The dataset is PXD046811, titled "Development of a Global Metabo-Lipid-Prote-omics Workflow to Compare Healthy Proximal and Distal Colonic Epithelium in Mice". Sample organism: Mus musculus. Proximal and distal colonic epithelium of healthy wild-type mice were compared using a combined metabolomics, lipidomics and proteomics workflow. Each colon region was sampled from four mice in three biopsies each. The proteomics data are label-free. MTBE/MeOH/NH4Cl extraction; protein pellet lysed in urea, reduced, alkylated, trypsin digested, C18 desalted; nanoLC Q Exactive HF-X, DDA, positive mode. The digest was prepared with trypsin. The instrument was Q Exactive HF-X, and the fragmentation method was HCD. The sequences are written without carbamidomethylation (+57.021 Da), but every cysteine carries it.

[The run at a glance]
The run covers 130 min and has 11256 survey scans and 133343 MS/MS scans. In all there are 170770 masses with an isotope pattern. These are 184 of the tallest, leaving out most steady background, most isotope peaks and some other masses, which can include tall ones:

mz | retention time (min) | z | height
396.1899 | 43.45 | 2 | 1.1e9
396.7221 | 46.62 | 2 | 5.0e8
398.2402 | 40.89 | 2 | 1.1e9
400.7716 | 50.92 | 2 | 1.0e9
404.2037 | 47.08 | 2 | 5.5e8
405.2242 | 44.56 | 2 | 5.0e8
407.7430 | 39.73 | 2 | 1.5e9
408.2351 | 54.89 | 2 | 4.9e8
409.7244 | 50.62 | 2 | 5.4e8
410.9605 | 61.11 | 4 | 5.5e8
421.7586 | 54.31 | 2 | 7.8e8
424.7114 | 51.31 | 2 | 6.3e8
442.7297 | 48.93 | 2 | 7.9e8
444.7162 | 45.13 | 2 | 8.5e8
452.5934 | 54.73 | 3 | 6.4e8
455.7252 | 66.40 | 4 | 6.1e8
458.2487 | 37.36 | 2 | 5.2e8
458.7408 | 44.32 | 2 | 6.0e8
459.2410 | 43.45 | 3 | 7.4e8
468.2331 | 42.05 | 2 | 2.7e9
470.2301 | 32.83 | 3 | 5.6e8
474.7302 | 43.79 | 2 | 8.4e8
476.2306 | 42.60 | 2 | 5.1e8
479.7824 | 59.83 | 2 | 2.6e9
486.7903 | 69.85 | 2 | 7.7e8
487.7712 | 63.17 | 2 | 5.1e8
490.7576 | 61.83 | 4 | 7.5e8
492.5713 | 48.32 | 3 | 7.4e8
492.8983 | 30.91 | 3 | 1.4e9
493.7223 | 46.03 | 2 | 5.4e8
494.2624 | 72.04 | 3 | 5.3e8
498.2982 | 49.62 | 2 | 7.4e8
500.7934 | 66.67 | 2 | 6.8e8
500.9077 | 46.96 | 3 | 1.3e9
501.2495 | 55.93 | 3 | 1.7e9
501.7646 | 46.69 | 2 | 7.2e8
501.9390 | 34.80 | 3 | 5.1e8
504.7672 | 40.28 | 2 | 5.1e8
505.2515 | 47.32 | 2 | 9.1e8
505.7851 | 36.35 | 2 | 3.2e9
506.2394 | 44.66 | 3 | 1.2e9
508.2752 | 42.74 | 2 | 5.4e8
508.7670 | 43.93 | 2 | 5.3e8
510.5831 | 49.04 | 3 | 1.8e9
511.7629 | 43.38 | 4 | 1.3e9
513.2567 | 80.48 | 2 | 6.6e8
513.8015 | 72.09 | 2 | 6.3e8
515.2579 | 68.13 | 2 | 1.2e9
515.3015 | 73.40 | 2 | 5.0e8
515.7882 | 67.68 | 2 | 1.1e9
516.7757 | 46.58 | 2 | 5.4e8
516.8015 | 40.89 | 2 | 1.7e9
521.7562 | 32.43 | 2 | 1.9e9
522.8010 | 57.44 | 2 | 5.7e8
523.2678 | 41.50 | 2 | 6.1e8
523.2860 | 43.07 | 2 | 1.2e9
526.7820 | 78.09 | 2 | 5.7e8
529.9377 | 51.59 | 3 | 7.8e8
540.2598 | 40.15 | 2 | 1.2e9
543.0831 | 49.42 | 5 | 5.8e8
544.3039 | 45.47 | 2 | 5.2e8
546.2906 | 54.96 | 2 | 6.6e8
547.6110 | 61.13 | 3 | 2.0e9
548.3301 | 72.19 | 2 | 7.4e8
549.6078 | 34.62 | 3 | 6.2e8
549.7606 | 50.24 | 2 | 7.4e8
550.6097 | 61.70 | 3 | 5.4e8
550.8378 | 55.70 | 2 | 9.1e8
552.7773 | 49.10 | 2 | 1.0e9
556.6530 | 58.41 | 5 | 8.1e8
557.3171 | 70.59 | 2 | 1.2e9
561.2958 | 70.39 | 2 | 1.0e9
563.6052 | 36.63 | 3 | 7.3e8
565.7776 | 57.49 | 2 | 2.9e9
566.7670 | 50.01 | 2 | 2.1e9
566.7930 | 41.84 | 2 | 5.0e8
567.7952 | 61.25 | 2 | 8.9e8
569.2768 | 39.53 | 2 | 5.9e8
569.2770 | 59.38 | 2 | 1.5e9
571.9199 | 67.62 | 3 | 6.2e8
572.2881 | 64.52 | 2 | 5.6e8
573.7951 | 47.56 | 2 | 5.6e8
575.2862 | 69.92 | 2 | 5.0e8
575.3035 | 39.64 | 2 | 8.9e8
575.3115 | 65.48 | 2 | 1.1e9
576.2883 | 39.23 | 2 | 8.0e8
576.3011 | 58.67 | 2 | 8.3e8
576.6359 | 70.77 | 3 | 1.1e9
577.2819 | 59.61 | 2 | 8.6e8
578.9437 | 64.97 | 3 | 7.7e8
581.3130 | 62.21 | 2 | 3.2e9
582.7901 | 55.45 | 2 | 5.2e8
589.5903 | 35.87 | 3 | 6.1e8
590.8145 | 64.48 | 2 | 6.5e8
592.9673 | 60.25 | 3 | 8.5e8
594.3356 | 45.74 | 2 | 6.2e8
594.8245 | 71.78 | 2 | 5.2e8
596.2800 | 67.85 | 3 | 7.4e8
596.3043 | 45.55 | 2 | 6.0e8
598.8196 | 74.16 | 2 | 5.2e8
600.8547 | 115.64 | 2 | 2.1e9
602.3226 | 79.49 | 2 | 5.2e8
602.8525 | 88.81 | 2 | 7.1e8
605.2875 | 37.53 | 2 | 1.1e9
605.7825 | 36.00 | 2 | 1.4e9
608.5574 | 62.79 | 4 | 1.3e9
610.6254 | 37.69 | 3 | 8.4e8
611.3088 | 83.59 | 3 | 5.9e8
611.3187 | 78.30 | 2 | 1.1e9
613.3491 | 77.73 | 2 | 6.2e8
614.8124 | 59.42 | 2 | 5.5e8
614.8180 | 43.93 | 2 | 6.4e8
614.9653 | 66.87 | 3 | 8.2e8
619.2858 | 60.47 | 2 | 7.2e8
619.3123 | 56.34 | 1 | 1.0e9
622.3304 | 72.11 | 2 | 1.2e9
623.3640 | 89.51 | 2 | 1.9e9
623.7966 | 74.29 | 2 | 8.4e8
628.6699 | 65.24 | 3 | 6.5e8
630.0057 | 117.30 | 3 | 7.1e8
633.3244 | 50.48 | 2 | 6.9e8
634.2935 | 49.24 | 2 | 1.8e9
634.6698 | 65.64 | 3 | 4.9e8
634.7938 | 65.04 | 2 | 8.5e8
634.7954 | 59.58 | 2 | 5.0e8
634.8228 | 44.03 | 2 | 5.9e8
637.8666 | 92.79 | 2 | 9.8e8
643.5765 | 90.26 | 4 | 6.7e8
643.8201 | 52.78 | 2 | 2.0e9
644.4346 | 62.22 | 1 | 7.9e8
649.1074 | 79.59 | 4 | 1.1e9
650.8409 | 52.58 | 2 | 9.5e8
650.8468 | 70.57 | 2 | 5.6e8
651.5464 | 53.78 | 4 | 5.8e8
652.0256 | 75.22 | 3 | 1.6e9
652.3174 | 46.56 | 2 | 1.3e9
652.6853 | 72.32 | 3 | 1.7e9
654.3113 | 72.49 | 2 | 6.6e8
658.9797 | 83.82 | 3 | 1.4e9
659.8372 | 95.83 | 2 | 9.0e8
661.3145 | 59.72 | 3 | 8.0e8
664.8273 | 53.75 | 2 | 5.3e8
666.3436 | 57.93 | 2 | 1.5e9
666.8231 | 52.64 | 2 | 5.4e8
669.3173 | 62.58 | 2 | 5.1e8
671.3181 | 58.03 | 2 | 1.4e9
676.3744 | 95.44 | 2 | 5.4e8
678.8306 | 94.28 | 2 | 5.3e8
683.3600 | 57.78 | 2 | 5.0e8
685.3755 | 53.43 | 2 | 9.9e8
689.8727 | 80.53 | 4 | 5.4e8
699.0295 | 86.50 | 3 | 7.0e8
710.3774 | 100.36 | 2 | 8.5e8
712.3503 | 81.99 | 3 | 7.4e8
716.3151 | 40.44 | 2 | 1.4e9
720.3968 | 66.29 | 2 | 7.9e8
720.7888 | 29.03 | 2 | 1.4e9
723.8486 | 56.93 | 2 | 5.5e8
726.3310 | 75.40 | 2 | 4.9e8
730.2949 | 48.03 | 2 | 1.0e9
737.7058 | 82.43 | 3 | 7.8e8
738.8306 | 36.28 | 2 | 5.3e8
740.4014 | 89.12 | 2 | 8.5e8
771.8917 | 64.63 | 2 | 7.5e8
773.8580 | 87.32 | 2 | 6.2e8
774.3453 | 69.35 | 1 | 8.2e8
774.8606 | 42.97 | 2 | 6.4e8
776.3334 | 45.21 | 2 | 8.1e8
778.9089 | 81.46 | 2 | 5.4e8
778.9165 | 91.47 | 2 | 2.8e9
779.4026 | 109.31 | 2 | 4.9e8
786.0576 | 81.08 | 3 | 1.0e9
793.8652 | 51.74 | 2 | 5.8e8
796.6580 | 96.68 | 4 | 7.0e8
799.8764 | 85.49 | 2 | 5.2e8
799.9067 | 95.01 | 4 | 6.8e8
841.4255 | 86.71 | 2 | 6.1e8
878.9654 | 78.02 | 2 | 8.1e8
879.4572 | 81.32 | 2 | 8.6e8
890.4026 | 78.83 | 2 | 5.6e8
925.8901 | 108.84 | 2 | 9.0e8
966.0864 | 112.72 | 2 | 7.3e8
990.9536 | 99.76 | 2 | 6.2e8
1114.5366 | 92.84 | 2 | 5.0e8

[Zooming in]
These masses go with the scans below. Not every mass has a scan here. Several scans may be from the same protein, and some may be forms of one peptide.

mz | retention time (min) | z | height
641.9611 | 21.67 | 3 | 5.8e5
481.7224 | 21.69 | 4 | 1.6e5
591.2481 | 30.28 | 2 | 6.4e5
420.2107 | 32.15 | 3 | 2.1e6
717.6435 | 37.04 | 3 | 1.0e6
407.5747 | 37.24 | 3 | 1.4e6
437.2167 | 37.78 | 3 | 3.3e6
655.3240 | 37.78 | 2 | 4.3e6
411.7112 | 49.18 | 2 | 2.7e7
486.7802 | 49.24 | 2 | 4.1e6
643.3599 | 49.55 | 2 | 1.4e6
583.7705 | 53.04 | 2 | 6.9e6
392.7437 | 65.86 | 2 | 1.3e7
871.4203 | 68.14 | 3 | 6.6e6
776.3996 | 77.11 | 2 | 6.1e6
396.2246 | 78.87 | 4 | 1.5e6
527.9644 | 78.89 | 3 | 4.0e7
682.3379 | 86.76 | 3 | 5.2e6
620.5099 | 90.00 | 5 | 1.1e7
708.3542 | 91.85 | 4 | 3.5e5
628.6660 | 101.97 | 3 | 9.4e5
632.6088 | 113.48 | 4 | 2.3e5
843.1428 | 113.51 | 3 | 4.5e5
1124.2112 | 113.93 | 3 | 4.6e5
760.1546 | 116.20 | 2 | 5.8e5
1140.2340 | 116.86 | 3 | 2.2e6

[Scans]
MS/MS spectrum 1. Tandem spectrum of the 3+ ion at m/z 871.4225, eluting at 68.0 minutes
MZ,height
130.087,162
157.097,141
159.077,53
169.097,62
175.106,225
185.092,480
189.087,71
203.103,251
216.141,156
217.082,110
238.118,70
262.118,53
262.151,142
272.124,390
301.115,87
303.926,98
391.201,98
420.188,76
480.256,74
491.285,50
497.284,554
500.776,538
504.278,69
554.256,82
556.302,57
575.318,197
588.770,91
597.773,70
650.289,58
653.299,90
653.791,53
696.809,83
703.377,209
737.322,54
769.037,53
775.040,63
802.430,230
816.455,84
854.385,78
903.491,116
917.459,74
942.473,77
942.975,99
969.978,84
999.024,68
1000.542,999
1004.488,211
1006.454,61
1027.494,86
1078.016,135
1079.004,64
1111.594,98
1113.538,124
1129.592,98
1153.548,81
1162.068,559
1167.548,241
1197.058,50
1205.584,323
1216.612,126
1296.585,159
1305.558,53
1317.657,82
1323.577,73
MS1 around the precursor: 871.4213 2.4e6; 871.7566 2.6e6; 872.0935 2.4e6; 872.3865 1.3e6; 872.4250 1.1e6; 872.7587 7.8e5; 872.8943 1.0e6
Peptide: TTSPATDAGHVQETSEPSLQALESR
Confidence: high, 99%
Protein: Aminoacyl tRNA synthase complex-interacting multifunctional protein 2 (Aimp2, Q8R010)
Identified fragments: 262.151 = y(2) | 391.201 = y(3) | 504.278 = y(4) | 575.318 = y(5) | 703.377 = y(6) | 816.455 = y(7) | 903.491 = y(8) | 1000.542 = y(9) | 500.776 = y(9)++ | 1129.592 = y(10) | 1216.612 = y(11) | 1317.657 = y(12) | 969.978 = y(18)++ | 1027.494 = y(19)++ | 1078.016 = y(20)++ | 1113.538 = y(21)++ | 1162.068 = y(22)++ | 775.040 = y(22)+++ | 1205.584 = y(23)++ | 203.103 = b(2) | 1111.594 = y(10)-H2O | 556.302 = y(10)-H2O++ | 1153.548 = y(22)-NH3++ | 1197.058 = y(23)-NH3++ | 185.092 = b(2)-H2O | 272.124 = b(3)-H2O | 1167.548 = b(23)-NH3++ | 175.106 = a(2) | 169.097 = int PA | 189.087 = int TS | 217.082 = int TD
Probably mixed in: ADNFEYSDPVDGSISK, charge 2, m/z 872.39; its peaks: 301.115 = b(3) | 491.285 = y(5) | 802.430 = y(8) | 917.459 = y(9) | 1004.488 = y(10)

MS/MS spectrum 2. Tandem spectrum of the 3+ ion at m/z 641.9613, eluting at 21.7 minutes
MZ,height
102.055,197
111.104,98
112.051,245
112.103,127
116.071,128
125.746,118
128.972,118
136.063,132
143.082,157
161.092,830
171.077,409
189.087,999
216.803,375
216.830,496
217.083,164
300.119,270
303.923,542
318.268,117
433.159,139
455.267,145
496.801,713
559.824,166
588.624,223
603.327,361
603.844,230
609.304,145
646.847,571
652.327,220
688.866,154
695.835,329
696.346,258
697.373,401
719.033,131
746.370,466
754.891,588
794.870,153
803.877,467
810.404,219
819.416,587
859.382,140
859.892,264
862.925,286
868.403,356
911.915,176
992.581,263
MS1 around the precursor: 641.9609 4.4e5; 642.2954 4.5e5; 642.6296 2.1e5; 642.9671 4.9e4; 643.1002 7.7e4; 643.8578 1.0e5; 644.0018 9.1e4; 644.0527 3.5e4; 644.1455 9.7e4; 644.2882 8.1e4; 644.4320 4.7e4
Peptide: TSEDTSSGS(ph)PPKKSPGGPK
Confidence: fairly high, 90%
Protein: Apoptosis inhibitor 5 (Api5, O35841)
Identified fragments: 455.267 = y(5) | 992.581 = y(10) | 496.801 = y(10)++ | 652.327 = y(13)++ | 695.835 = y(14)++ | 746.370 = y(15)++ | 803.877 = y(16)++ | 868.403 = y(17)++ | 911.915 = y(18)++ | 189.087 = b(2) | 433.159 = b(4) | 559.824 = y(12)-H3PO4++ | 603.327 = y(13)-H3PO4++ | 646.847 = y(14)-H3PO4++ | 697.373 = y(15)-H3PO4++ | 754.891 = y(16)-H3PO4++ | 794.870 = y(16)-H2O++ | 819.416 = y(17)-H3PO4++ | 859.382 = y(17)-H2O++ | 859.892 = y(17)-NH3++ | 862.925 = y(18)-H3PO4++ | 171.077 = b(2)-H2O | 300.119 = b(3)-H2O | 161.092 = a(2) | 609.304 = prec-H3PO4+++ | 217.083 = int SE | 102.055 = immonium E

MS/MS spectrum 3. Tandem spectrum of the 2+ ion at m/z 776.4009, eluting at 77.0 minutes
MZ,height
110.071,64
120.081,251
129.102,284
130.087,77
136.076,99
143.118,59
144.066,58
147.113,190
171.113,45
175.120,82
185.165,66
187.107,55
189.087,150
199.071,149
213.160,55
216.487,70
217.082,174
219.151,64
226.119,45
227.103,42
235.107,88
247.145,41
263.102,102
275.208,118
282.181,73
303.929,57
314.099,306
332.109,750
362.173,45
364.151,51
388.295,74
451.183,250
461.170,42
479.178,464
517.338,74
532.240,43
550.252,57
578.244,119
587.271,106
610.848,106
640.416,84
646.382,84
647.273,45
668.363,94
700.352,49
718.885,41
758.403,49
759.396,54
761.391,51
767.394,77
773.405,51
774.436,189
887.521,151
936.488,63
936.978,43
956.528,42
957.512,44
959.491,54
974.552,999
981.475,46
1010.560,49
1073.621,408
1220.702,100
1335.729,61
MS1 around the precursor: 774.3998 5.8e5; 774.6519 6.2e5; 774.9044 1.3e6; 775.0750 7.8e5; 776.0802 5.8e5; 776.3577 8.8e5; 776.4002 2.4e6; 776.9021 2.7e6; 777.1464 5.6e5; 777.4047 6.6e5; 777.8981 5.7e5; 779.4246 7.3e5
Peptide: DTDFVSLQEELKK
Confidence: high, 99%
Protein: Sarcolemmal membrane-associated protein (Slmap, Q3URD3)
Identified fragments: 147.113 = y(1) | 275.208 = y(2) | 388.295 = y(3) | 517.338 = y(4) | 646.382 = y(5) | 774.436 = y(6) | 887.521 = y(7) | 974.552 = y(8) | 1073.621 = y(9) | 610.848 = y(10)++ | 1335.729 = y(11) | 668.363 = y(11)++ | 718.885 = y(12)++ | 217.082 = b(2) | 332.109 = b(3) | 479.178 = b(4) | 578.244 = b(5) | 129.102 = y(1)-H2O | 130.087 = y(1)-NH3 | 199.071 = b(2)-H2O | 314.099 = b(3)-H2O | 461.170 = b(4)-H2O | 647.273 = b(6)-H2O | 189.087 = a(2) | 451.183 = a(4) | 550.252 = a(5) | 767.394 = prec-H2O++ | 187.107 = int VS | 219.151 = int FV-CO | 235.107 = int DF-CO | 247.145 = int FV | 263.102 = int DF | 362.173 = int DFV | 364.151 = int TDF | 120.081 = immonium F

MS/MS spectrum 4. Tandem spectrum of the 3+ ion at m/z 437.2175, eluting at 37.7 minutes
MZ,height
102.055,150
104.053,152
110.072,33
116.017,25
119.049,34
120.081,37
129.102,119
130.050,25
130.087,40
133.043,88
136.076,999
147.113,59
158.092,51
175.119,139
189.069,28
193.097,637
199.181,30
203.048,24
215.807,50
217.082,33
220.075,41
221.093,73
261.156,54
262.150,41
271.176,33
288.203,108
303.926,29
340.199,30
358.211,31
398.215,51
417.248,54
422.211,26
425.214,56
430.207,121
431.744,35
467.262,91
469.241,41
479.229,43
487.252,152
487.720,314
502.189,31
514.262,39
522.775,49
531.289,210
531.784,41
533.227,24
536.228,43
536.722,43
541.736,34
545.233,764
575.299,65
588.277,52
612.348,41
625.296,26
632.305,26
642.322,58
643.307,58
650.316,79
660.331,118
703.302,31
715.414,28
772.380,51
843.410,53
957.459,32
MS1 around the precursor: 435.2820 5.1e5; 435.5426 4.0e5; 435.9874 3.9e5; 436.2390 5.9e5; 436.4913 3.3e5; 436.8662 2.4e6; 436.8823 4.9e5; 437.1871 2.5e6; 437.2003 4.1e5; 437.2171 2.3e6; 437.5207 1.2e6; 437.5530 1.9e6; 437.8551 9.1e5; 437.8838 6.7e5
Peptide: KAASEYENEIR
Confidence: high, 99%
Protein: Sarcolemmal membrane-associated protein (Slmap, Q3URD3)
Identified fragments: 175.119 = y(1) | 288.203 = y(2) | 417.248 = y(3) | 531.289 = y(4) | 660.331 = y(5) | 271.176 = b(3) | 358.211 = b(4) | 487.252 = b(5) | 650.316 = b(6) | 158.092 = y(1)-NH3 | 514.262 = y(4)-NH3 | 642.322 = y(5)-H2O | 643.307 = y(5)-NH3 | 340.199 = b(4)-H2O | 469.241 = b(5)-H2O | 632.305 = b(6)-H2O | 102.055 = immonium E | 136.076 = immonium Y
Probably mixed in: MGYNACTLHGGK, charge 3, m/z 436.87; its peaks: 147.113 = y(1) | 189.069 = b(2) | 261.156 = y(3) | 398.215 = y(4) | 612.348 = y(6) | 772.380 = y(7) | 843.410 = y(8) | 957.459 = y(9)

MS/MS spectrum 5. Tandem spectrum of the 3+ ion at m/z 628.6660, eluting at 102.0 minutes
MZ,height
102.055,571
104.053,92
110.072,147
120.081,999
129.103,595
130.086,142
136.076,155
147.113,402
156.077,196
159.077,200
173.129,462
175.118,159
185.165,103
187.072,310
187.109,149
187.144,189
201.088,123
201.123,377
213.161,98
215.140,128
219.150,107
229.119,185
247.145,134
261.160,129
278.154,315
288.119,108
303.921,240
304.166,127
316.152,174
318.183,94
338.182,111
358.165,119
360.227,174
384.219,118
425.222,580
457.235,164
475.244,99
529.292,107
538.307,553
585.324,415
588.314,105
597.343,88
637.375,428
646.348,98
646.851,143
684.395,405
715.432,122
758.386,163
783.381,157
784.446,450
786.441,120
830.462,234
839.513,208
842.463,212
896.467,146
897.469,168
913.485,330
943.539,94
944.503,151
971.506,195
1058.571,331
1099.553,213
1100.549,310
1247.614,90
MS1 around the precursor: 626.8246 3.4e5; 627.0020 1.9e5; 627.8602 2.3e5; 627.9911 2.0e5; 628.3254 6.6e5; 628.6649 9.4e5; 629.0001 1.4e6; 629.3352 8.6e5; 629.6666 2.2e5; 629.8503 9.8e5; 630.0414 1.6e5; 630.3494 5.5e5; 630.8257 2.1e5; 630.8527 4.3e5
Peptide: KVLEDVTGEEFVLFMK
Confidence: high, 99%
Protein: Apoptosis inhibitor 5 (Api5, O35841)
Identified fragments: 147.113 = y(1) | 278.154 = y(2) | 425.222 = y(3) | 538.307 = y(4) | 637.375 = y(5) | 784.446 = y(6) | 913.485 = y(7) | 1099.553 = y(9) | 585.324 = b(5) | 684.395 = b(6) | 842.463 = b(8) | 971.506 = b(9) | 1100.549 = b(10) | 1247.614 = b(11) | 129.103 = y(1)-H2O | 130.086 = y(1)-NH3 | 896.467 = y(7)-NH3 | 384.219 = b(7)-H2O++ | 159.077 = int TG | 173.129 = int VT-CO | 185.165 = int VL-CO | 187.072 = int GE | 201.123 = int VT | 213.161 = int VL | 219.150 = int FV-CO | 247.145 = int FV | 261.160 = int LF | 288.119 = int TGE | 316.152 = int DVT | 360.227 = int FVL | 102.055 = immonium E | 104.053 = immonium M | 120.081 = immonium F

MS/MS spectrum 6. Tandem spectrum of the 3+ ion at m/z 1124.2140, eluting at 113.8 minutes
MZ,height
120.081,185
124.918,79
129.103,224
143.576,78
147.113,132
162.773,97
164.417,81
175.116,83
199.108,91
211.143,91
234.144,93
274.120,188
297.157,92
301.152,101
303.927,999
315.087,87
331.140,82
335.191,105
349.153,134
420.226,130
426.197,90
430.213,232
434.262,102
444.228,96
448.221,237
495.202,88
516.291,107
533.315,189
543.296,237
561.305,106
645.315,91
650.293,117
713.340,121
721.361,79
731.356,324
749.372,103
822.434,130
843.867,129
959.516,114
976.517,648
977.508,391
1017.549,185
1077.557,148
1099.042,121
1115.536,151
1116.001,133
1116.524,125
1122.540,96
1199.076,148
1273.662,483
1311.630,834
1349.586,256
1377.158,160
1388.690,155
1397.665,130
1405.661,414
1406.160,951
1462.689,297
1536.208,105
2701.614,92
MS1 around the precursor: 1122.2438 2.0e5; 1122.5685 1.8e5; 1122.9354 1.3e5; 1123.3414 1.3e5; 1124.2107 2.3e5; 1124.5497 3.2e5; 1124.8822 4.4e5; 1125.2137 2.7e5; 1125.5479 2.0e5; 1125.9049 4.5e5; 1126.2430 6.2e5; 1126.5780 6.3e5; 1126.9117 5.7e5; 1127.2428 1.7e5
Peptide: GVGSFIGMPESLFYCSLHDPVTPGPAGYVTSK
Confidence: fairly high, 90%
Protein: Queuine tRNA-ribosyltransferase accessory subunit 2 (Qtrt2, B8ZXI1)
Identified fragments: 147.113 = y(1) | 234.144 = y(2) | 335.191 = y(3) | 434.262 = y(4) | 822.434 = y(8) | 976.517 = y(10) | 1077.557 = y(11) | 1273.662 = y(13) | 1388.690 = y(14) | 1311.630 = y(24)++ | 1377.158 = y(25)++ | 1405.661 = y(26)++ | 301.152 = b(4) | 448.221 = b(5) | 561.305 = b(6) | 749.372 = b(8) | 430.213 = b(5)-H2O | 543.296 = b(6)-H2O | 731.356 = b(8)-H2O | 129.103 = a(2) | 420.226 = a(5) | 199.108 = int TP | 120.081 = immonium F | 1406.160 = y(26)++ iso1

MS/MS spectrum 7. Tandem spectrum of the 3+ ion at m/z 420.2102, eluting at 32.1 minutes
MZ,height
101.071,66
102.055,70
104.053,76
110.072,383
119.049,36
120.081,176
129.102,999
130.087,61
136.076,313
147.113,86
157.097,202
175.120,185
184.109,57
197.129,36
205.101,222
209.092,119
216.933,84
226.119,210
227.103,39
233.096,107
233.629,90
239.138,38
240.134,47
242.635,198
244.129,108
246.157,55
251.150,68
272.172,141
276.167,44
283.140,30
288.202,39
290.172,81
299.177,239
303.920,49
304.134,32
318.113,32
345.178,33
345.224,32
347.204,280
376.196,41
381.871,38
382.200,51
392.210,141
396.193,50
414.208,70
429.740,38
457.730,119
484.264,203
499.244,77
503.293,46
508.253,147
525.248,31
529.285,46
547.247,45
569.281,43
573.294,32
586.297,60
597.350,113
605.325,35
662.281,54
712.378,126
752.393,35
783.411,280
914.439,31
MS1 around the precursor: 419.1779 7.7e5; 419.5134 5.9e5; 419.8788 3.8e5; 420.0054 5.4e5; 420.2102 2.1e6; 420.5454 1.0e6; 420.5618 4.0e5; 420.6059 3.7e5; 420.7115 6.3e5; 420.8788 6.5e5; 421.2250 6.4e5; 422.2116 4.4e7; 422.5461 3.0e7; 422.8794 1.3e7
Peptide: DKTMADLHTAR
Confidence: fairly high, 90%
Protein: Tax1-binding protein 1 homolog (Tax1bp1, Q3UKC1)
Identified fragments: 175.120 = y(1) | 246.157 = y(2) | 347.204 = y(3) | 484.264 = y(4) | 242.635 = y(4)++ | 597.350 = y(5) | 299.177 = y(5)++ | 712.378 = y(6) | 783.411 = y(7) | 392.210 = y(7)++ | 457.730 = y(8)++ | 508.253 = y(9)++ | 381.871 = y(10)+++ | 244.129 = b(2) | 345.178 = b(3) | 662.281 = b(6) | 233.629 = y(4)-H2O++ | 290.172 = y(5)-H2O++ | 499.244 = y(9)-H2O++ | 226.119 = b(2)-H2O | 227.103 = b(2)-NH3 | 414.208 = prec-H2O+++ | 205.101 = int TM-CO | 233.096 = int TM | 251.150 = int LH | 304.134 = int TMA | 318.113 = int MAD | 104.053 = immonium M | 110.072 = immonium H

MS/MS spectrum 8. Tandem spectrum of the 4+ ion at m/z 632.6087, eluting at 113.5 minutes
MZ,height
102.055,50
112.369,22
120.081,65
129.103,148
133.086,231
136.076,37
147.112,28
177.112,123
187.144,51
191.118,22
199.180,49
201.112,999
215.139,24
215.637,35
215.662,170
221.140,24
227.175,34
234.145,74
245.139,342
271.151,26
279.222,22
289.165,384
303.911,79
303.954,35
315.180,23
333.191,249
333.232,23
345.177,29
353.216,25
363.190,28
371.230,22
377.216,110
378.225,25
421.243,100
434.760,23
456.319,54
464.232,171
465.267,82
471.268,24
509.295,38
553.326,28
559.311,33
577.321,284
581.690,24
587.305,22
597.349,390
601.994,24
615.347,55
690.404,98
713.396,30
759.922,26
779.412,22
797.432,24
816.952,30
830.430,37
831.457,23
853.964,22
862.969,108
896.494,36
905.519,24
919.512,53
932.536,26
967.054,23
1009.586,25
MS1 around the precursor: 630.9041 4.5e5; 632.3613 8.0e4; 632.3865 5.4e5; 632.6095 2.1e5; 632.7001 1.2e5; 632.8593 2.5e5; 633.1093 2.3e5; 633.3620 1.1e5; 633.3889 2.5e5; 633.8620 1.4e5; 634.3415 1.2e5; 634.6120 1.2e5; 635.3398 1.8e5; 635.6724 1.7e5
Peptide: LKTLPDEVLTKEVEELILTESK
Confidence: high, 98%
Protein: Apoptosis inhibitor 5 (Api5, O35841)
Identified fragments: 147.112 = y(1) | 234.145 = y(2) | 363.190 = y(3) | 464.232 = y(4) | 577.321 = y(5) | 289.165 = y(5)++ | 690.404 = y(6) | 932.536 = y(8) | 759.922 = y(13)++ | 456.319 = b(4) | 797.432 = b(7) | 896.494 = b(8) | 1009.586 = b(9) | 862.969 = b(15)++ | 919.512 = b(16)++ | 129.103 = y(1)-H2O | 345.177 = y(3)-H2O | 559.311 = y(5)-H2O | 853.964 = b(15)-H2O++ | 967.054 = b(17)-H2O++ | 102.055 = immonium E

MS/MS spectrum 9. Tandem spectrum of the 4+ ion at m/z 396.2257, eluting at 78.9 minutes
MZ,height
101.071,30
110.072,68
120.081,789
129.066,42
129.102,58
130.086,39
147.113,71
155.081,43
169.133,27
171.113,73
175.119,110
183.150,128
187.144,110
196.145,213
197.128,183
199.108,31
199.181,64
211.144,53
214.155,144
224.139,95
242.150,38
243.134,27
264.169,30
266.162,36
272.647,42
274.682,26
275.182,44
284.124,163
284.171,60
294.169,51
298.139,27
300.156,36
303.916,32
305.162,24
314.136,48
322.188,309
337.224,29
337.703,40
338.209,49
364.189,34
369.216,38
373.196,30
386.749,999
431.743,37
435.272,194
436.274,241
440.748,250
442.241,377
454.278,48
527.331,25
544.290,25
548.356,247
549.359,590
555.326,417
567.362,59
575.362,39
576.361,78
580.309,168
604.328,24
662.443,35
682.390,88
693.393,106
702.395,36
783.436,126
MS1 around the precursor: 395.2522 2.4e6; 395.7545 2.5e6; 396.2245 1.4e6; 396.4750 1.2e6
Peptide: ARVDLFPTDIGLHK
Confidence: high, 99%
Protein: Protein-glutamine gamma-glutamyltransferase 2 (Tgm2, P21981)
Identified fragments: 147.113 = y(1) | 284.171 = y(2) | 454.278 = y(4) | 567.362 = y(5) | 682.390 = y(6) | 783.436 = y(7) | 440.748 = y(8)++ | 294.169 = y(8)+++ | 442.241 = b(4) | 555.326 = b(5) | 702.395 = b(6) | 129.102 = y(1)-H2O | 130.086 = y(1)-NH3 | 266.162 = y(2)-H2O | 431.743 = y(8)-H2O++ | 527.331 = a(5) | 314.136 = int PTD | 110.072 = immonium H | 120.081 = immonium F

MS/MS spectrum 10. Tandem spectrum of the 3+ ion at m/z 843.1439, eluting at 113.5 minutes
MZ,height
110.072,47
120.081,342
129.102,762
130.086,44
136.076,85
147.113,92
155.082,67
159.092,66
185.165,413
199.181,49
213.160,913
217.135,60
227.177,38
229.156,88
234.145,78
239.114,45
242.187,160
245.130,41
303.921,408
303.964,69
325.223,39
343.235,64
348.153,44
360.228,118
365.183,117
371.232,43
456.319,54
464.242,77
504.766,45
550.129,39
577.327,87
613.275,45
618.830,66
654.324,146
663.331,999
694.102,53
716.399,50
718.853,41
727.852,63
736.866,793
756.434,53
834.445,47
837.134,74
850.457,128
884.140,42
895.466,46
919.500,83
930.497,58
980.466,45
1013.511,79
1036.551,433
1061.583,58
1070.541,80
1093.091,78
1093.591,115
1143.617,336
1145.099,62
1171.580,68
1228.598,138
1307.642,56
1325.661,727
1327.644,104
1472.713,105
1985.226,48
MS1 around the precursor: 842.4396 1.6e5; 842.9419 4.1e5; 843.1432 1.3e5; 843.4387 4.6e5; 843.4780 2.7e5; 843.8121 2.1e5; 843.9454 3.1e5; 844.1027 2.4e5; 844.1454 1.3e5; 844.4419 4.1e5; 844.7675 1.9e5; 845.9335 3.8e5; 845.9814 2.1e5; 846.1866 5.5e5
Same neutral mass as scan 8, at another charge and at about the same time. The peaks in common include that scan's b(4), b(16)++, y(1), y(2), y(4) and y(5).
Peptide: LKTLPDEVLTKEVEELILTESK
Confidence: fairly high, 90%
Protein: Apoptosis inhibitor 5 (Api5, O35841)
Identified fragments: 147.113 = y(1) | 234.145 = y(2) | 464.242 = y(4) | 577.327 = y(5) | 1061.583 = y(9) | 930.497 = y(16)++ | 1036.551 = y(18)++ | 1093.091 = y(19)++ | 1143.617 = y(20)++ | 242.187 = b(2) | 343.235 = b(3) | 456.319 = b(4) | 919.500 = b(16)++ | 129.102 = y(1)-H2O | 130.086 = y(1)-NH3 | 325.223 = b(3)-H2O | 837.134 = prec-H2O+++ | 1093.591 = y(19)++ iso1

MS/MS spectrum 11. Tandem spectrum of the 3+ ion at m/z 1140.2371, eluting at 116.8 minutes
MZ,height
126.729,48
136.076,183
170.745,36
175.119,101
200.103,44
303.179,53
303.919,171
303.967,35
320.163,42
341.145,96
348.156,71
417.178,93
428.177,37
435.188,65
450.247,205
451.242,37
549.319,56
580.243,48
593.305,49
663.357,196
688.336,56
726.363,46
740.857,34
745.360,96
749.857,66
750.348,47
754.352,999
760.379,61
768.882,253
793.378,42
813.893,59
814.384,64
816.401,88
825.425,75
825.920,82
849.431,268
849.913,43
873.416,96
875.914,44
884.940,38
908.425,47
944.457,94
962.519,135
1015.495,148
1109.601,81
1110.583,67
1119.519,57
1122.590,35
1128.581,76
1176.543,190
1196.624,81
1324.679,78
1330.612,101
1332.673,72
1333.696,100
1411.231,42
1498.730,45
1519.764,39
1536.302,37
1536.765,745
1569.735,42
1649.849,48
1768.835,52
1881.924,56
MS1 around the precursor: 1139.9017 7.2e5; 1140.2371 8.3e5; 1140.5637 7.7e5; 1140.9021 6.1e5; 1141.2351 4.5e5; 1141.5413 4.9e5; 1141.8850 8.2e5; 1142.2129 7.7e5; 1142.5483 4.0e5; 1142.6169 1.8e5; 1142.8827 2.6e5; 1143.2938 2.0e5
Peptide: (carb)-AAYSYRPGPGGGPGPAAGAALPDQSFLWNVFQR
Confidence: low, 50%
Could also be: another sequence or form (low, 50%)
Protein: Programmed cell death protein 6 (Pdcd6, P12815), if the peptide is right
Identified fragments: 175.119 = y(1) | 303.179 = y(2) | 450.247 = y(3) | 549.319 = y(4) | 663.357 = y(5) | 849.431 = y(6) | 962.519 = y(7) | 1109.601 = y(8) | 1196.624 = y(9) | 1324.679 = y(10) | 1536.765 = y(12) | 768.882 = y(12)++ | 1649.849 = y(13) | 825.425 = y(13)++ | 1332.673 = y(27)++ | 750.348 = b(16)++ | 814.384 = b(18)++ | 849.913 = b(19)++ | 760.379 = y(12)-NH3++ | 200.103 = int AAG | 341.145 = int PDQ | 428.177 = int PDQS | 688.336 = int PDQSFL | 136.076 = immonium Y | 825.920 = y(13)++ iso1

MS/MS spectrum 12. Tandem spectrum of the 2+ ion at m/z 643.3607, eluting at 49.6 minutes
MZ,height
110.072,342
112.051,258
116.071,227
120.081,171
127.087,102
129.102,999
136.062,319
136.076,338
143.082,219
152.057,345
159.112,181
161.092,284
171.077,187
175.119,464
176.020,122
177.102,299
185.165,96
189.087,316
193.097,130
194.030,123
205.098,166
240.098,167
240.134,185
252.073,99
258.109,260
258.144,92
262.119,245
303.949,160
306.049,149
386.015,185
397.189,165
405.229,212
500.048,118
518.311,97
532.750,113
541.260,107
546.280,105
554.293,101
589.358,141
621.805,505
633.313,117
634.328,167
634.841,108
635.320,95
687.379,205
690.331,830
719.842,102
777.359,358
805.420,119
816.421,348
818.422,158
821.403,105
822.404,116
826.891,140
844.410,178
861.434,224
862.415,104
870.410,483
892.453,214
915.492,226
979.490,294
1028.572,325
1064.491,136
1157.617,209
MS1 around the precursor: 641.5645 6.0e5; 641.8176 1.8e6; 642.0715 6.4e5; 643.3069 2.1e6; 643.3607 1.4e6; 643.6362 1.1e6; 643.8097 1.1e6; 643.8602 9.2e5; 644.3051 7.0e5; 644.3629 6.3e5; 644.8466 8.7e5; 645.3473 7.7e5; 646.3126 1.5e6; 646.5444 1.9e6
Peptide: KELVEAQELAR
Confidence: high, 99%
Protein: Sarcolemmal membrane-associated protein (Slmap, Q3URD3)
Identified fragments: 175.119 = y(1) | 687.379 = y(6) | 816.421 = y(7) | 915.492 = y(8) | 1028.572 = y(9) | 1157.617 = y(10) | 258.144 = b(2) | 240.134 = b(2)-H2O | 634.841 = prec-NH3++
Probably mixed in: STSVDDTDKSSSEAIMVR, charge 3, m/z 643.30; its peaks: 189.087 = b(2) | 405.229 = y(3) | 518.311 = y(4) | 805.420 = y(7) | 892.453 = y(8) | 979.490 = y(9)

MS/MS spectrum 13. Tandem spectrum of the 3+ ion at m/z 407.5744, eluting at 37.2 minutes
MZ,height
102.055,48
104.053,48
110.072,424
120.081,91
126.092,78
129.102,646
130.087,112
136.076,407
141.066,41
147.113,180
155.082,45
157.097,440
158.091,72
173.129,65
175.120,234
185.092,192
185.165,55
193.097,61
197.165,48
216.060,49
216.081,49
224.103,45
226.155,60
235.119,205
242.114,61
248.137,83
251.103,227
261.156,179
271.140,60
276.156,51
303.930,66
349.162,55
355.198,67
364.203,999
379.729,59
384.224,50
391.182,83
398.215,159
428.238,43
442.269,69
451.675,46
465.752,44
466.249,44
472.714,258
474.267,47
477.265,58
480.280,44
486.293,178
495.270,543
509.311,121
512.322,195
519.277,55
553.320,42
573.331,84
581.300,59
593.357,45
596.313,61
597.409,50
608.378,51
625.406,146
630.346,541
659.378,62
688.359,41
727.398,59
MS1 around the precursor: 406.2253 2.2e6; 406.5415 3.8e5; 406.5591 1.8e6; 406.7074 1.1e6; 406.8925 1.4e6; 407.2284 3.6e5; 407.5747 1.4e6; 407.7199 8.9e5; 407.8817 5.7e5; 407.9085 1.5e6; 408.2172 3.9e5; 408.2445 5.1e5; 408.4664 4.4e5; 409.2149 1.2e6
Peptide: KIGVNLTPHNK
Confidence: high, 99%
Protein: Pyrroline-5-carboxylate reductase 1, mitochondrial (Pycr1, Q922W5)
Identified fragments: 147.113 = y(1) | 261.156 = y(2) | 398.215 = y(3) | 495.270 = y(4) | 248.137 = y(4)++ | 596.313 = y(5) | 355.198 = y(6)++ | 512.322 = b(5) | 625.406 = b(6) | 129.102 = y(1)-H2O | 130.087 = y(1)-NH3 | 608.378 = b(6)-NH3 | 597.409 = a(6) | 271.140 = int GVN | 349.162 = int PHN | 384.224 = int IGVN | 110.072 = immonium H

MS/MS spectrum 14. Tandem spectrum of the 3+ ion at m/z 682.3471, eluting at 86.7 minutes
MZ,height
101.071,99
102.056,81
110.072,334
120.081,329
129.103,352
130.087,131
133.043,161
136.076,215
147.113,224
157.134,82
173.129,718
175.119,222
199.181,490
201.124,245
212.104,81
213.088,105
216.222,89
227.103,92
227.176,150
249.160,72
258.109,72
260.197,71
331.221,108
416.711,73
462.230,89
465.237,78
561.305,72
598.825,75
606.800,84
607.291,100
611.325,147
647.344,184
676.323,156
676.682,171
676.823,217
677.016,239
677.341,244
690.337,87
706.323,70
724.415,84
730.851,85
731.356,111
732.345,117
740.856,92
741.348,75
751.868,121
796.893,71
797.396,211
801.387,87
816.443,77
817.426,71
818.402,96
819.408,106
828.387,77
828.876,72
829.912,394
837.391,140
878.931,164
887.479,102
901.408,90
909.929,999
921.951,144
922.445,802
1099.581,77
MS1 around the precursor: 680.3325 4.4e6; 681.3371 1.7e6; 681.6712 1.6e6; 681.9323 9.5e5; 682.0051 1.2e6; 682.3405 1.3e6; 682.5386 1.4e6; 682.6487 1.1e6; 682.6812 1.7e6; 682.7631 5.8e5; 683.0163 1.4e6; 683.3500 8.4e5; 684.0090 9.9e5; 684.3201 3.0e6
Peptide: LICGVSRPDEVLECIER
Confidence: fairly high, 90%
Protein: Queuine tRNA-ribosyltransferase accessory subunit 2 (Qtrt2, B8ZXI1)
Identified fragments: 175.119 = y(1) | 706.323 = y(5) | 819.408 = y(6) | 751.868 = y(12)++ | 829.912 = y(14)++ | 909.929 = y(15)++ | 227.176 = b(2) | 901.408 = y(15)-NH3++ | 199.181 = a(2) | 102.056 = immonium E | 133.043 = immonium C(cam)

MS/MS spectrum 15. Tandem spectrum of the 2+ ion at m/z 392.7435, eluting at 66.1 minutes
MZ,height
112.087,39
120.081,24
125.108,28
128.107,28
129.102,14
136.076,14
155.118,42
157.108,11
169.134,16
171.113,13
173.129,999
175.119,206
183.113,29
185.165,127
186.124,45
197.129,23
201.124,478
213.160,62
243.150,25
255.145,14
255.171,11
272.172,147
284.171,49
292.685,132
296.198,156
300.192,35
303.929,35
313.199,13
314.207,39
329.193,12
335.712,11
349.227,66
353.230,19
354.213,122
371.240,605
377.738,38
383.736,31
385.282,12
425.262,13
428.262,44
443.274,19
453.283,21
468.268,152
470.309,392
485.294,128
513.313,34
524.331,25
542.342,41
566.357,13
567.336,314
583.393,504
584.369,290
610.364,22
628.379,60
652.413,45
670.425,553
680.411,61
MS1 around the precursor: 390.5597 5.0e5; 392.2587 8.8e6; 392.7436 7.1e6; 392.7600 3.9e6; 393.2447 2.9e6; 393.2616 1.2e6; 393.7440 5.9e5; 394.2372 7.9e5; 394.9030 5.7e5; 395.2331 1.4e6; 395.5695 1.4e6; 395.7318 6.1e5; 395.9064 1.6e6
Peptide: (carb)-AKKAAPR
Confidence: low, 50%
Could also be: NKKAAPR (very low, 30%); another sequence or form (very low, 20%)
The fragments do not clearly separate these candidates.
Protein: Histone H1.3 (H1-3, P43277), if the peptide is right
Identified fragments for the first candidate: 175.119 = y(1) | 272.172 = y(2) | 542.342 = y(5) | 371.240 = b(3) | 513.313 = b(5) | 610.364 = b(6) | 157.108 = y(1)-H2O | 255.145 = y(2)-NH3 | 353.230 = b(3)-H2O | 354.213 = b(3)-NH3 | 383.736 = prec-H2O++ | 112.087 = immonium R-NH3

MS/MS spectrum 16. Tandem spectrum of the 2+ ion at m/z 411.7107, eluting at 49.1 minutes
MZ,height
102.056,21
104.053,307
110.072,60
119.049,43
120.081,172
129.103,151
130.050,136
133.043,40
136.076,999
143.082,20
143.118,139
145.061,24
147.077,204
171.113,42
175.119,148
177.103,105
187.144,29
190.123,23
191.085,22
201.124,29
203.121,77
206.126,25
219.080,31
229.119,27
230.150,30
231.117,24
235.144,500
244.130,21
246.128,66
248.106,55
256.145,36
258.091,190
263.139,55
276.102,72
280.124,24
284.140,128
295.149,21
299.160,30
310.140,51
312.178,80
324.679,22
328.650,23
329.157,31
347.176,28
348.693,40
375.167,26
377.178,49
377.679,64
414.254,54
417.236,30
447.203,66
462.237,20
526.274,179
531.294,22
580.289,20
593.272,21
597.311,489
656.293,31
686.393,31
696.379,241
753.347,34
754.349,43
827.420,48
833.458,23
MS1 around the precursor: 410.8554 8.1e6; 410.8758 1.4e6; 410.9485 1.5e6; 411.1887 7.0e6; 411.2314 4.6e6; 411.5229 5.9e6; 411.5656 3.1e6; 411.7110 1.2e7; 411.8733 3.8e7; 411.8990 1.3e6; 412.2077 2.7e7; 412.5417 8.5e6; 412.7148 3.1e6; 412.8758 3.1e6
Peptide: TKMTEGR
Confidence: medium, 80%
Could also be: another sequence or form (very low, 20%)
Protein: Isoform 2 of FERM domain-containing protein 4A (Frmd4a, Q8BIE6-2), if the peptide is right
Identified fragments: 175.119 = y(1) | 593.272 = y(5) | 230.150 = b(2) | 462.237 = b(4) | 102.056 = immonium E | 104.053 = immonium M
Probably mixed in: YVGSMVADVHR, charge 3, m/z 411.87; its peaks: 263.139 = b(2) | 312.178 = y(2) | 526.274 = y(4) | 597.311 = y(5) | 696.379 = y(6) | 827.420 = y(7)

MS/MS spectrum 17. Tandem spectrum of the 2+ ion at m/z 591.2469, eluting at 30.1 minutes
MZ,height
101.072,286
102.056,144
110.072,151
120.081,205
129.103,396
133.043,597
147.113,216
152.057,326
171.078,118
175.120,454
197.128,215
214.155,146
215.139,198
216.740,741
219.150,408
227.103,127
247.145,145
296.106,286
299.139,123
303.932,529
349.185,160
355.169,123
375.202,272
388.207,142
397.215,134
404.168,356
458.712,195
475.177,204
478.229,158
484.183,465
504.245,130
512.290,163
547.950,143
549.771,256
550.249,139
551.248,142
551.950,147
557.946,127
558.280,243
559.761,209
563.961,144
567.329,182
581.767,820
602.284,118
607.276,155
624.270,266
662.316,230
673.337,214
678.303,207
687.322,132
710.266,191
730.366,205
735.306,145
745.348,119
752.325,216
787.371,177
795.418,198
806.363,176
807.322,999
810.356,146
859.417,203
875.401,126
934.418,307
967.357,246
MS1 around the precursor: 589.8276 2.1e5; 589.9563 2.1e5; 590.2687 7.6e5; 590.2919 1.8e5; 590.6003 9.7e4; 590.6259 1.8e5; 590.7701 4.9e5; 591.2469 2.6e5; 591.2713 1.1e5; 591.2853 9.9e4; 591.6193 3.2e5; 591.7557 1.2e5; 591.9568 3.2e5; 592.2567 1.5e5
Peptide: LTCPCCNTR
Confidence: high, 99%
Protein: E3 ubiquitin-protein ligase BRE1B (Rnf40, Q3U319)
Identified fragments: 175.120 = y(1) | 550.249 = y(4) | 710.266 = y(5) | 807.322 = y(6) | 404.168 = y(6)++ | 967.357 = y(7) | 484.183 = y(7)++ | 215.139 = b(2) | 475.177 = y(7)-H2O++ | 197.128 = b(2)-H2O | 133.043 = immonium C(cam)

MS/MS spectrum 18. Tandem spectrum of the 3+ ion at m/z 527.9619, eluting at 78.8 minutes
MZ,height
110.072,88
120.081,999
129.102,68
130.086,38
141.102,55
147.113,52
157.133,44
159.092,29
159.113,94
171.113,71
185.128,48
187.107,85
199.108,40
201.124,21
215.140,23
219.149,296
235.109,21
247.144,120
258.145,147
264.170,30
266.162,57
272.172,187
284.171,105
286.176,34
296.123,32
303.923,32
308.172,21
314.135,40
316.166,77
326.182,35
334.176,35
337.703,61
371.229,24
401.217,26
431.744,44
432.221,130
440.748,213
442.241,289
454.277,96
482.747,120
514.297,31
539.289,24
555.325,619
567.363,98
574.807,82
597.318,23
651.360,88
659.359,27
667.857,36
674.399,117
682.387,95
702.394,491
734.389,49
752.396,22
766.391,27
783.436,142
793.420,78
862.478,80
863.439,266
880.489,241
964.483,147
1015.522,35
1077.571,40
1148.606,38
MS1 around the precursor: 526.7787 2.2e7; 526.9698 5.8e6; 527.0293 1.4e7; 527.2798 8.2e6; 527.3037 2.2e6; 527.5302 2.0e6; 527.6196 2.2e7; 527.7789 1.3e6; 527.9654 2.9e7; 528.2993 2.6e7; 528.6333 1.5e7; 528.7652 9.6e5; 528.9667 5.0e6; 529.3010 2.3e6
Same neutral mass as scan 9, in a different charge state and at about the same time. The peaks in common include that scan's b(6), y(1), y(2), y(4), y(5), y(6), y(7) and y(8)++.
Peptide: ARVDLFPTDIGLHK
Confidence: high, 99%
Protein: Protein-glutamine gamma-glutamyltransferase 2 (Tgm2, P21981)
Identified fragments: 147.113 = y(1) | 284.171 = y(2) | 454.277 = y(4) | 567.363 = y(5) | 682.387 = y(6) | 783.436 = y(7) | 880.489 = y(8) | 440.748 = y(8)++ | 442.241 = b(4) | 555.325 = b(5) | 702.394 = b(6) | 1015.522 = b(9) | 129.102 = y(1)-H2O | 130.086 = y(1)-NH3 | 266.162 = y(2)-H2O | 862.478 = y(8)-H2O | 431.744 = y(8)-H2O++ | 674.399 = a(6) | 171.113 = int IG | 199.108 = int PT | 296.123 = int PTD-H2O | 308.172 = int GLH | 314.135 = int PTD | 110.072 = immonium H | 120.081 = immonium F
Probably mixed in: VFSVAITPDHLEPR, charge 3, m/z 527.62; its peaks: 247.144 = b(2) | 272.172 = y(2) | 334.176 = b(3) | 401.217 = y(3) | 514.297 = y(4) | 651.360 = y(5) | 863.439 = y(7) | 964.483 = y(8) | 1077.571 = y(9) | 1148.606 = y(10)

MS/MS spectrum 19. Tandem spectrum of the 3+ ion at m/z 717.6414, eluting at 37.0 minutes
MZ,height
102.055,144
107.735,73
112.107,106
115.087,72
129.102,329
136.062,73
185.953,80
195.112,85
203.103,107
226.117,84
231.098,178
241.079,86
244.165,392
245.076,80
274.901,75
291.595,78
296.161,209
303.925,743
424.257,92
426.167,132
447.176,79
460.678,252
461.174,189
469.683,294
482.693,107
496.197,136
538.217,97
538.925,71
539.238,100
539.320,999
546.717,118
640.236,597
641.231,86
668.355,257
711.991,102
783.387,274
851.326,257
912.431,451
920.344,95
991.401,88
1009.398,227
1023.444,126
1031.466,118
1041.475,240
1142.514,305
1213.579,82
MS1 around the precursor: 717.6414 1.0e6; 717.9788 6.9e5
Peptide: DGAHSGDPNSATEEDEPPTPK
Confidence: high, 99%
Protein: TBC1 domain family member 9B (Tbc1d9b, Q5SVR0)
Identified fragments: 244.165 = y(2) | 539.320 = y(5) | 668.355 = y(6) | 783.387 = y(7) | 912.431 = y(8) | 1041.475 = y(9) | 1142.514 = y(10) | 640.236 = b(7) | 851.326 = b(9) | 426.167 = b(9)++ | 469.683 = b(10)++ | 1009.398 = b(11) | 129.102 = y(1)-H2O | 424.257 = y(4)-H2O | 920.344 = b(10)-H2O | 460.678 = b(10)-H2O++ | 461.174 = b(10)-NH3++ | 496.197 = b(11)-H2O++ | 546.717 = b(12)-H2O++ | 195.112 = int PP | 203.103 = int TE-CO | 231.098 = int TE | 245.076 = int ED | 296.161 = int PPT | 102.055 = immonium E

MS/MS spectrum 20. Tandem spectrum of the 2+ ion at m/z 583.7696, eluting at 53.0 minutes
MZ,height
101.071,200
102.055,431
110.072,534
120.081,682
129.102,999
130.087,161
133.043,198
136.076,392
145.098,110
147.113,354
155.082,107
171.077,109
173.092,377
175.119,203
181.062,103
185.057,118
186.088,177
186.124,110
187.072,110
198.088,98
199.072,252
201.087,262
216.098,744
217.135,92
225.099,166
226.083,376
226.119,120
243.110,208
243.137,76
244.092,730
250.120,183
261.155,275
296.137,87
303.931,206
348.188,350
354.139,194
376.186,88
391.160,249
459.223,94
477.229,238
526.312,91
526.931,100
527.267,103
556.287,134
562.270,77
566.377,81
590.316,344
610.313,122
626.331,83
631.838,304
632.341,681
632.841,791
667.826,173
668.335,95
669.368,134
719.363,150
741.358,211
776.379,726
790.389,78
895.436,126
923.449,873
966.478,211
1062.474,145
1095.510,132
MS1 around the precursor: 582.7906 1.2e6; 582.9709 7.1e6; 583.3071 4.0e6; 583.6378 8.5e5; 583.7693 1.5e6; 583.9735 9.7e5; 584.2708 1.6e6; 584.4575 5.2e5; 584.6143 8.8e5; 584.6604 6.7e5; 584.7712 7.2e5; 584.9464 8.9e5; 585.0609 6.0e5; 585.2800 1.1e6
Peptide: NEFGELESNK
Confidence: high, 99%
Protein: Protein-glutamine gamma-glutamyltransferase 2 (Tgm2, P21981)
Identified fragments: 147.113 = y(1) | 261.155 = y(2) | 348.188 = y(3) | 477.229 = y(4) | 590.316 = y(5) | 719.363 = y(6) | 776.379 = y(7) | 923.449 = y(8) | 244.092 = b(2) | 391.160 = b(3) | 129.102 = y(1)-H2O | 130.087 = y(1)-NH3 | 459.223 = y(4)-H2O | 226.083 = b(2)-H2O | 216.098 = a(2) | 102.055 = immonium E | 120.081 = immonium F

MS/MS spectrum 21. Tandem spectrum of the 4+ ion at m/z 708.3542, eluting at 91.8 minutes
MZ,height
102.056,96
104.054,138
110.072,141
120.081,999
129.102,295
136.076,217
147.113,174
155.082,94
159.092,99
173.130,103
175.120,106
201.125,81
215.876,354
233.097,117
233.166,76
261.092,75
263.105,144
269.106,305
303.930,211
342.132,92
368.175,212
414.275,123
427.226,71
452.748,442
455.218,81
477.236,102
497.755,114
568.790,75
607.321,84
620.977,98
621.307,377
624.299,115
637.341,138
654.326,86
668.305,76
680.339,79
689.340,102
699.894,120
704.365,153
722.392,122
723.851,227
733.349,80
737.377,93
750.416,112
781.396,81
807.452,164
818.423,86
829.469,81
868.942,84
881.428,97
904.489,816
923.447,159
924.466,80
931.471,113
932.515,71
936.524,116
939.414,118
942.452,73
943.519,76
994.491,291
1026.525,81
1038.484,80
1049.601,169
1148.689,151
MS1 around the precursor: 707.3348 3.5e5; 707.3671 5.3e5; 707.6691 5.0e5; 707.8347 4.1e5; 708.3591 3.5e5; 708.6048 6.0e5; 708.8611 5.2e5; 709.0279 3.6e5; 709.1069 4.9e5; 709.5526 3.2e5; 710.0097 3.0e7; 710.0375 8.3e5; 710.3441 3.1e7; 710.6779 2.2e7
Peptide: HYSHVLWAPNTASVDTFPGLANAYAK
Confidence: fairly high, 90%
Protein: Aminopeptidase NAALADL1 (Naaladl1, Q7M758)
Identified fragments: 147.113 = y(1) | 637.341 = y(6) | 750.416 = y(7) | 807.452 = y(8) | 904.489 = y(9) | 452.748 = y(9)++ | 624.299 = b(5) | 737.377 = b(6) | 923.447 = b(7) | 994.491 = b(8) | 497.755 = b(8)++ | 689.340 = b(12)++ | 129.102 = y(1)-H2O | 201.125 = y(2)-NH3 | 680.339 = b(12)-H2O++ | 723.851 = b(13)-H2O++ | 881.428 = b(16)-H2O++ | 155.082 = int PG | 110.072 = immonium H | 120.081 = immonium F | 136.076 = immonium Y | 159.092 = immonium W

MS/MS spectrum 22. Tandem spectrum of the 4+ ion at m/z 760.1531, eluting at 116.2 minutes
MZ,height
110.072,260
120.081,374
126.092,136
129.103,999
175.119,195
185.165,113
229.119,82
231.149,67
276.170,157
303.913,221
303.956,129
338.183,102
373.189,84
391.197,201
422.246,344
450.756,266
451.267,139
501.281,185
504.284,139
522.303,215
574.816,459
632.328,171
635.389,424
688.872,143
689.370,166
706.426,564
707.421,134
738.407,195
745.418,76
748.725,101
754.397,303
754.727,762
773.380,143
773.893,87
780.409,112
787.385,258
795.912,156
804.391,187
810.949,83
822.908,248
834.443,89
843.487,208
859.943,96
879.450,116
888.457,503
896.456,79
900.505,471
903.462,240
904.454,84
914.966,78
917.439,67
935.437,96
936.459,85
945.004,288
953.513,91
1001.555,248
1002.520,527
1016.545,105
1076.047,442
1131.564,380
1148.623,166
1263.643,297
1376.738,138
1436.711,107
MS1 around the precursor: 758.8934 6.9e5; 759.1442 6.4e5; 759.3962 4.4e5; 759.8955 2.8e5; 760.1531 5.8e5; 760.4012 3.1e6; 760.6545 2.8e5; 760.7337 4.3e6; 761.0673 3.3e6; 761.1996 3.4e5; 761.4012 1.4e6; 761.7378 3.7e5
Peptide: unassigned

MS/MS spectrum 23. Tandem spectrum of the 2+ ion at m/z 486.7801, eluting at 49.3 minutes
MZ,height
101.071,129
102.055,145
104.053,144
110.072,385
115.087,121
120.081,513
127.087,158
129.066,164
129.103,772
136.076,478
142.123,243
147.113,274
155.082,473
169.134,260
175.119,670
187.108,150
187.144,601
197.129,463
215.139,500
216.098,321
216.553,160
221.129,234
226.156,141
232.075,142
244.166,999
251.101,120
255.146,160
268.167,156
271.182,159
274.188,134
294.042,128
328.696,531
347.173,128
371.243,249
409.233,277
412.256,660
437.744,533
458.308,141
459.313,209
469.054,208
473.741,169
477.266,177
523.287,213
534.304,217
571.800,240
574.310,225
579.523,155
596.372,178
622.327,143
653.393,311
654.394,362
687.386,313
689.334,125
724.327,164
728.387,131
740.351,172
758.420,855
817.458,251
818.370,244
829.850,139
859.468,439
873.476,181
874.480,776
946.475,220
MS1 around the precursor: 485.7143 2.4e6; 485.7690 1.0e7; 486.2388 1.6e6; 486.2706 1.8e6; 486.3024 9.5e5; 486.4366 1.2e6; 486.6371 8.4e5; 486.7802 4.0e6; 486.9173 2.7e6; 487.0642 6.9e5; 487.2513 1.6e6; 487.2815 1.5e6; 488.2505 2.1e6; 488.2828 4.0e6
Peptide: LTAFQPAPK
Confidence: high, 99%
Protein: Pyrroline-5-carboxylate reductase 1, mitochondrial (Pycr1, Q922W5)
Identified fragments: 147.113 = y(1) | 244.166 = y(2) | 412.256 = y(4) | 687.386 = y(6) | 758.420 = y(7) | 859.468 = y(8) | 215.139 = b(2) | 129.103 = y(1)-H2O | 226.156 = y(2)-H2O | 523.287 = y(5)-NH3 | 197.129 = b(2)-H2O | 268.167 = b(3)-H2O | 187.144 = a(2) | 347.173 = int AFQ | 101.071 = immonium Q | 120.081 = immonium F

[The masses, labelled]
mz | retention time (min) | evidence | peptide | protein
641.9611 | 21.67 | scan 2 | TSEDTSSGS(ph)PPKKSPGGPK | Api5
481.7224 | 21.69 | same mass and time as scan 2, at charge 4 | TSEDTSSGS(ph)PPKKSPGGPK | Api5
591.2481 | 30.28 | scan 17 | LTCPCCNTR | Rnf40
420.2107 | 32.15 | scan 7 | DKTMADLHTAR | Tax1bp1
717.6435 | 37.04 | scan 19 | DGAHSGDPNSATEEDEPPTPK | Tbc1d9b
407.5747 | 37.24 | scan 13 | KIGVNLTPHNK | Pycr1
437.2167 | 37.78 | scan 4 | KAASEYENEIR | Slmap
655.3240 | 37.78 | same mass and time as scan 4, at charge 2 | KAASEYENEIR | Slmap
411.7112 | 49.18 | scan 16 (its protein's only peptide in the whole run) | TKMTEGR (uncertain) | Frmd4a, if the peptide is right (rests on one peptide)
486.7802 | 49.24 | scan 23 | LTAFQPAPK | Pycr1
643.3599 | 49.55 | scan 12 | KELVEAQELAR | Slmap
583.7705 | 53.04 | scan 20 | NEFGELESNK | Tgm2
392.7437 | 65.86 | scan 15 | (carb)-AKKAAPR (uncertain) | H1-3, if the peptide is right
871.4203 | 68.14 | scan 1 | TTSPATDAGHVQETSEPSLQALESR | Aimp2
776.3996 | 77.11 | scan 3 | DTDFVSLQEELKK | Slmap
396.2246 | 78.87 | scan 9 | ARVDLFPTDIGLHK | Tgm2
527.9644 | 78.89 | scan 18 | ARVDLFPTDIGLHK | Tgm2
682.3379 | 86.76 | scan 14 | LICGVSRPDEVLECIER | Qtrt2
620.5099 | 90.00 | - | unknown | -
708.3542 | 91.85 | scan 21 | HYSHVLWAPNTASVDTFPGLANAYAK | Naaladl1
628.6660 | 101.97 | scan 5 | KVLEDVTGEEFVLFMK | Api5
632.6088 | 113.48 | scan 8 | LKTLPDEVLTKEVEELILTESK | Api5
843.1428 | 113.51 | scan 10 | LKTLPDEVLTKEVEELILTESK | Api5
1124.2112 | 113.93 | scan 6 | GVGSFIGMPESLFYCSLHDPVTPGPAGYVTSK | Qtrt2
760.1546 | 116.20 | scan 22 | unknown | -
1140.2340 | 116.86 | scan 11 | (carb)-AAYSYRPGPGGGPGPAAGAALPDQSFLWNVFQR (only a guess) | Pdcd6, if the peptide is right

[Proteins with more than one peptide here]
- Scans 2, 5, 8 and 10: 3 peptides of Apoptosis inhibitor 5 (Api5, O35841). These scans cover residues 159-196 and 456-474 of its 504 residues.
- Scans 3, 4 and 12: 3 peptides of Sarcolemmal membrane-associated protein (Slmap, Q3URD3). These scans cover residues 521-531, 616-628 and 638-648 of its 845 residues.
- Scans 6 and 14: 2 peptides of Queuine tRNA-ribosyltransferase accessory subunit 2 (Qtrt2, B8ZXI1). These scans cover residues 80-111 and 250-266 of its 415 residues.
- Scans 9, 18 and 20: 2 peptides of Protein-glutamine gamma-glutamyltransferase 2 (Tgm2, P21981). These scans cover residues 318-327 and 649-662 of its 686 residues.
- Scans 13 and 23: 2 peptides of Pyrroline-5-carboxylate reductase 1, mitochondrial (Pycr1, Q922W5). These scans cover residues 47-57 and 108-116 of its 309 residues.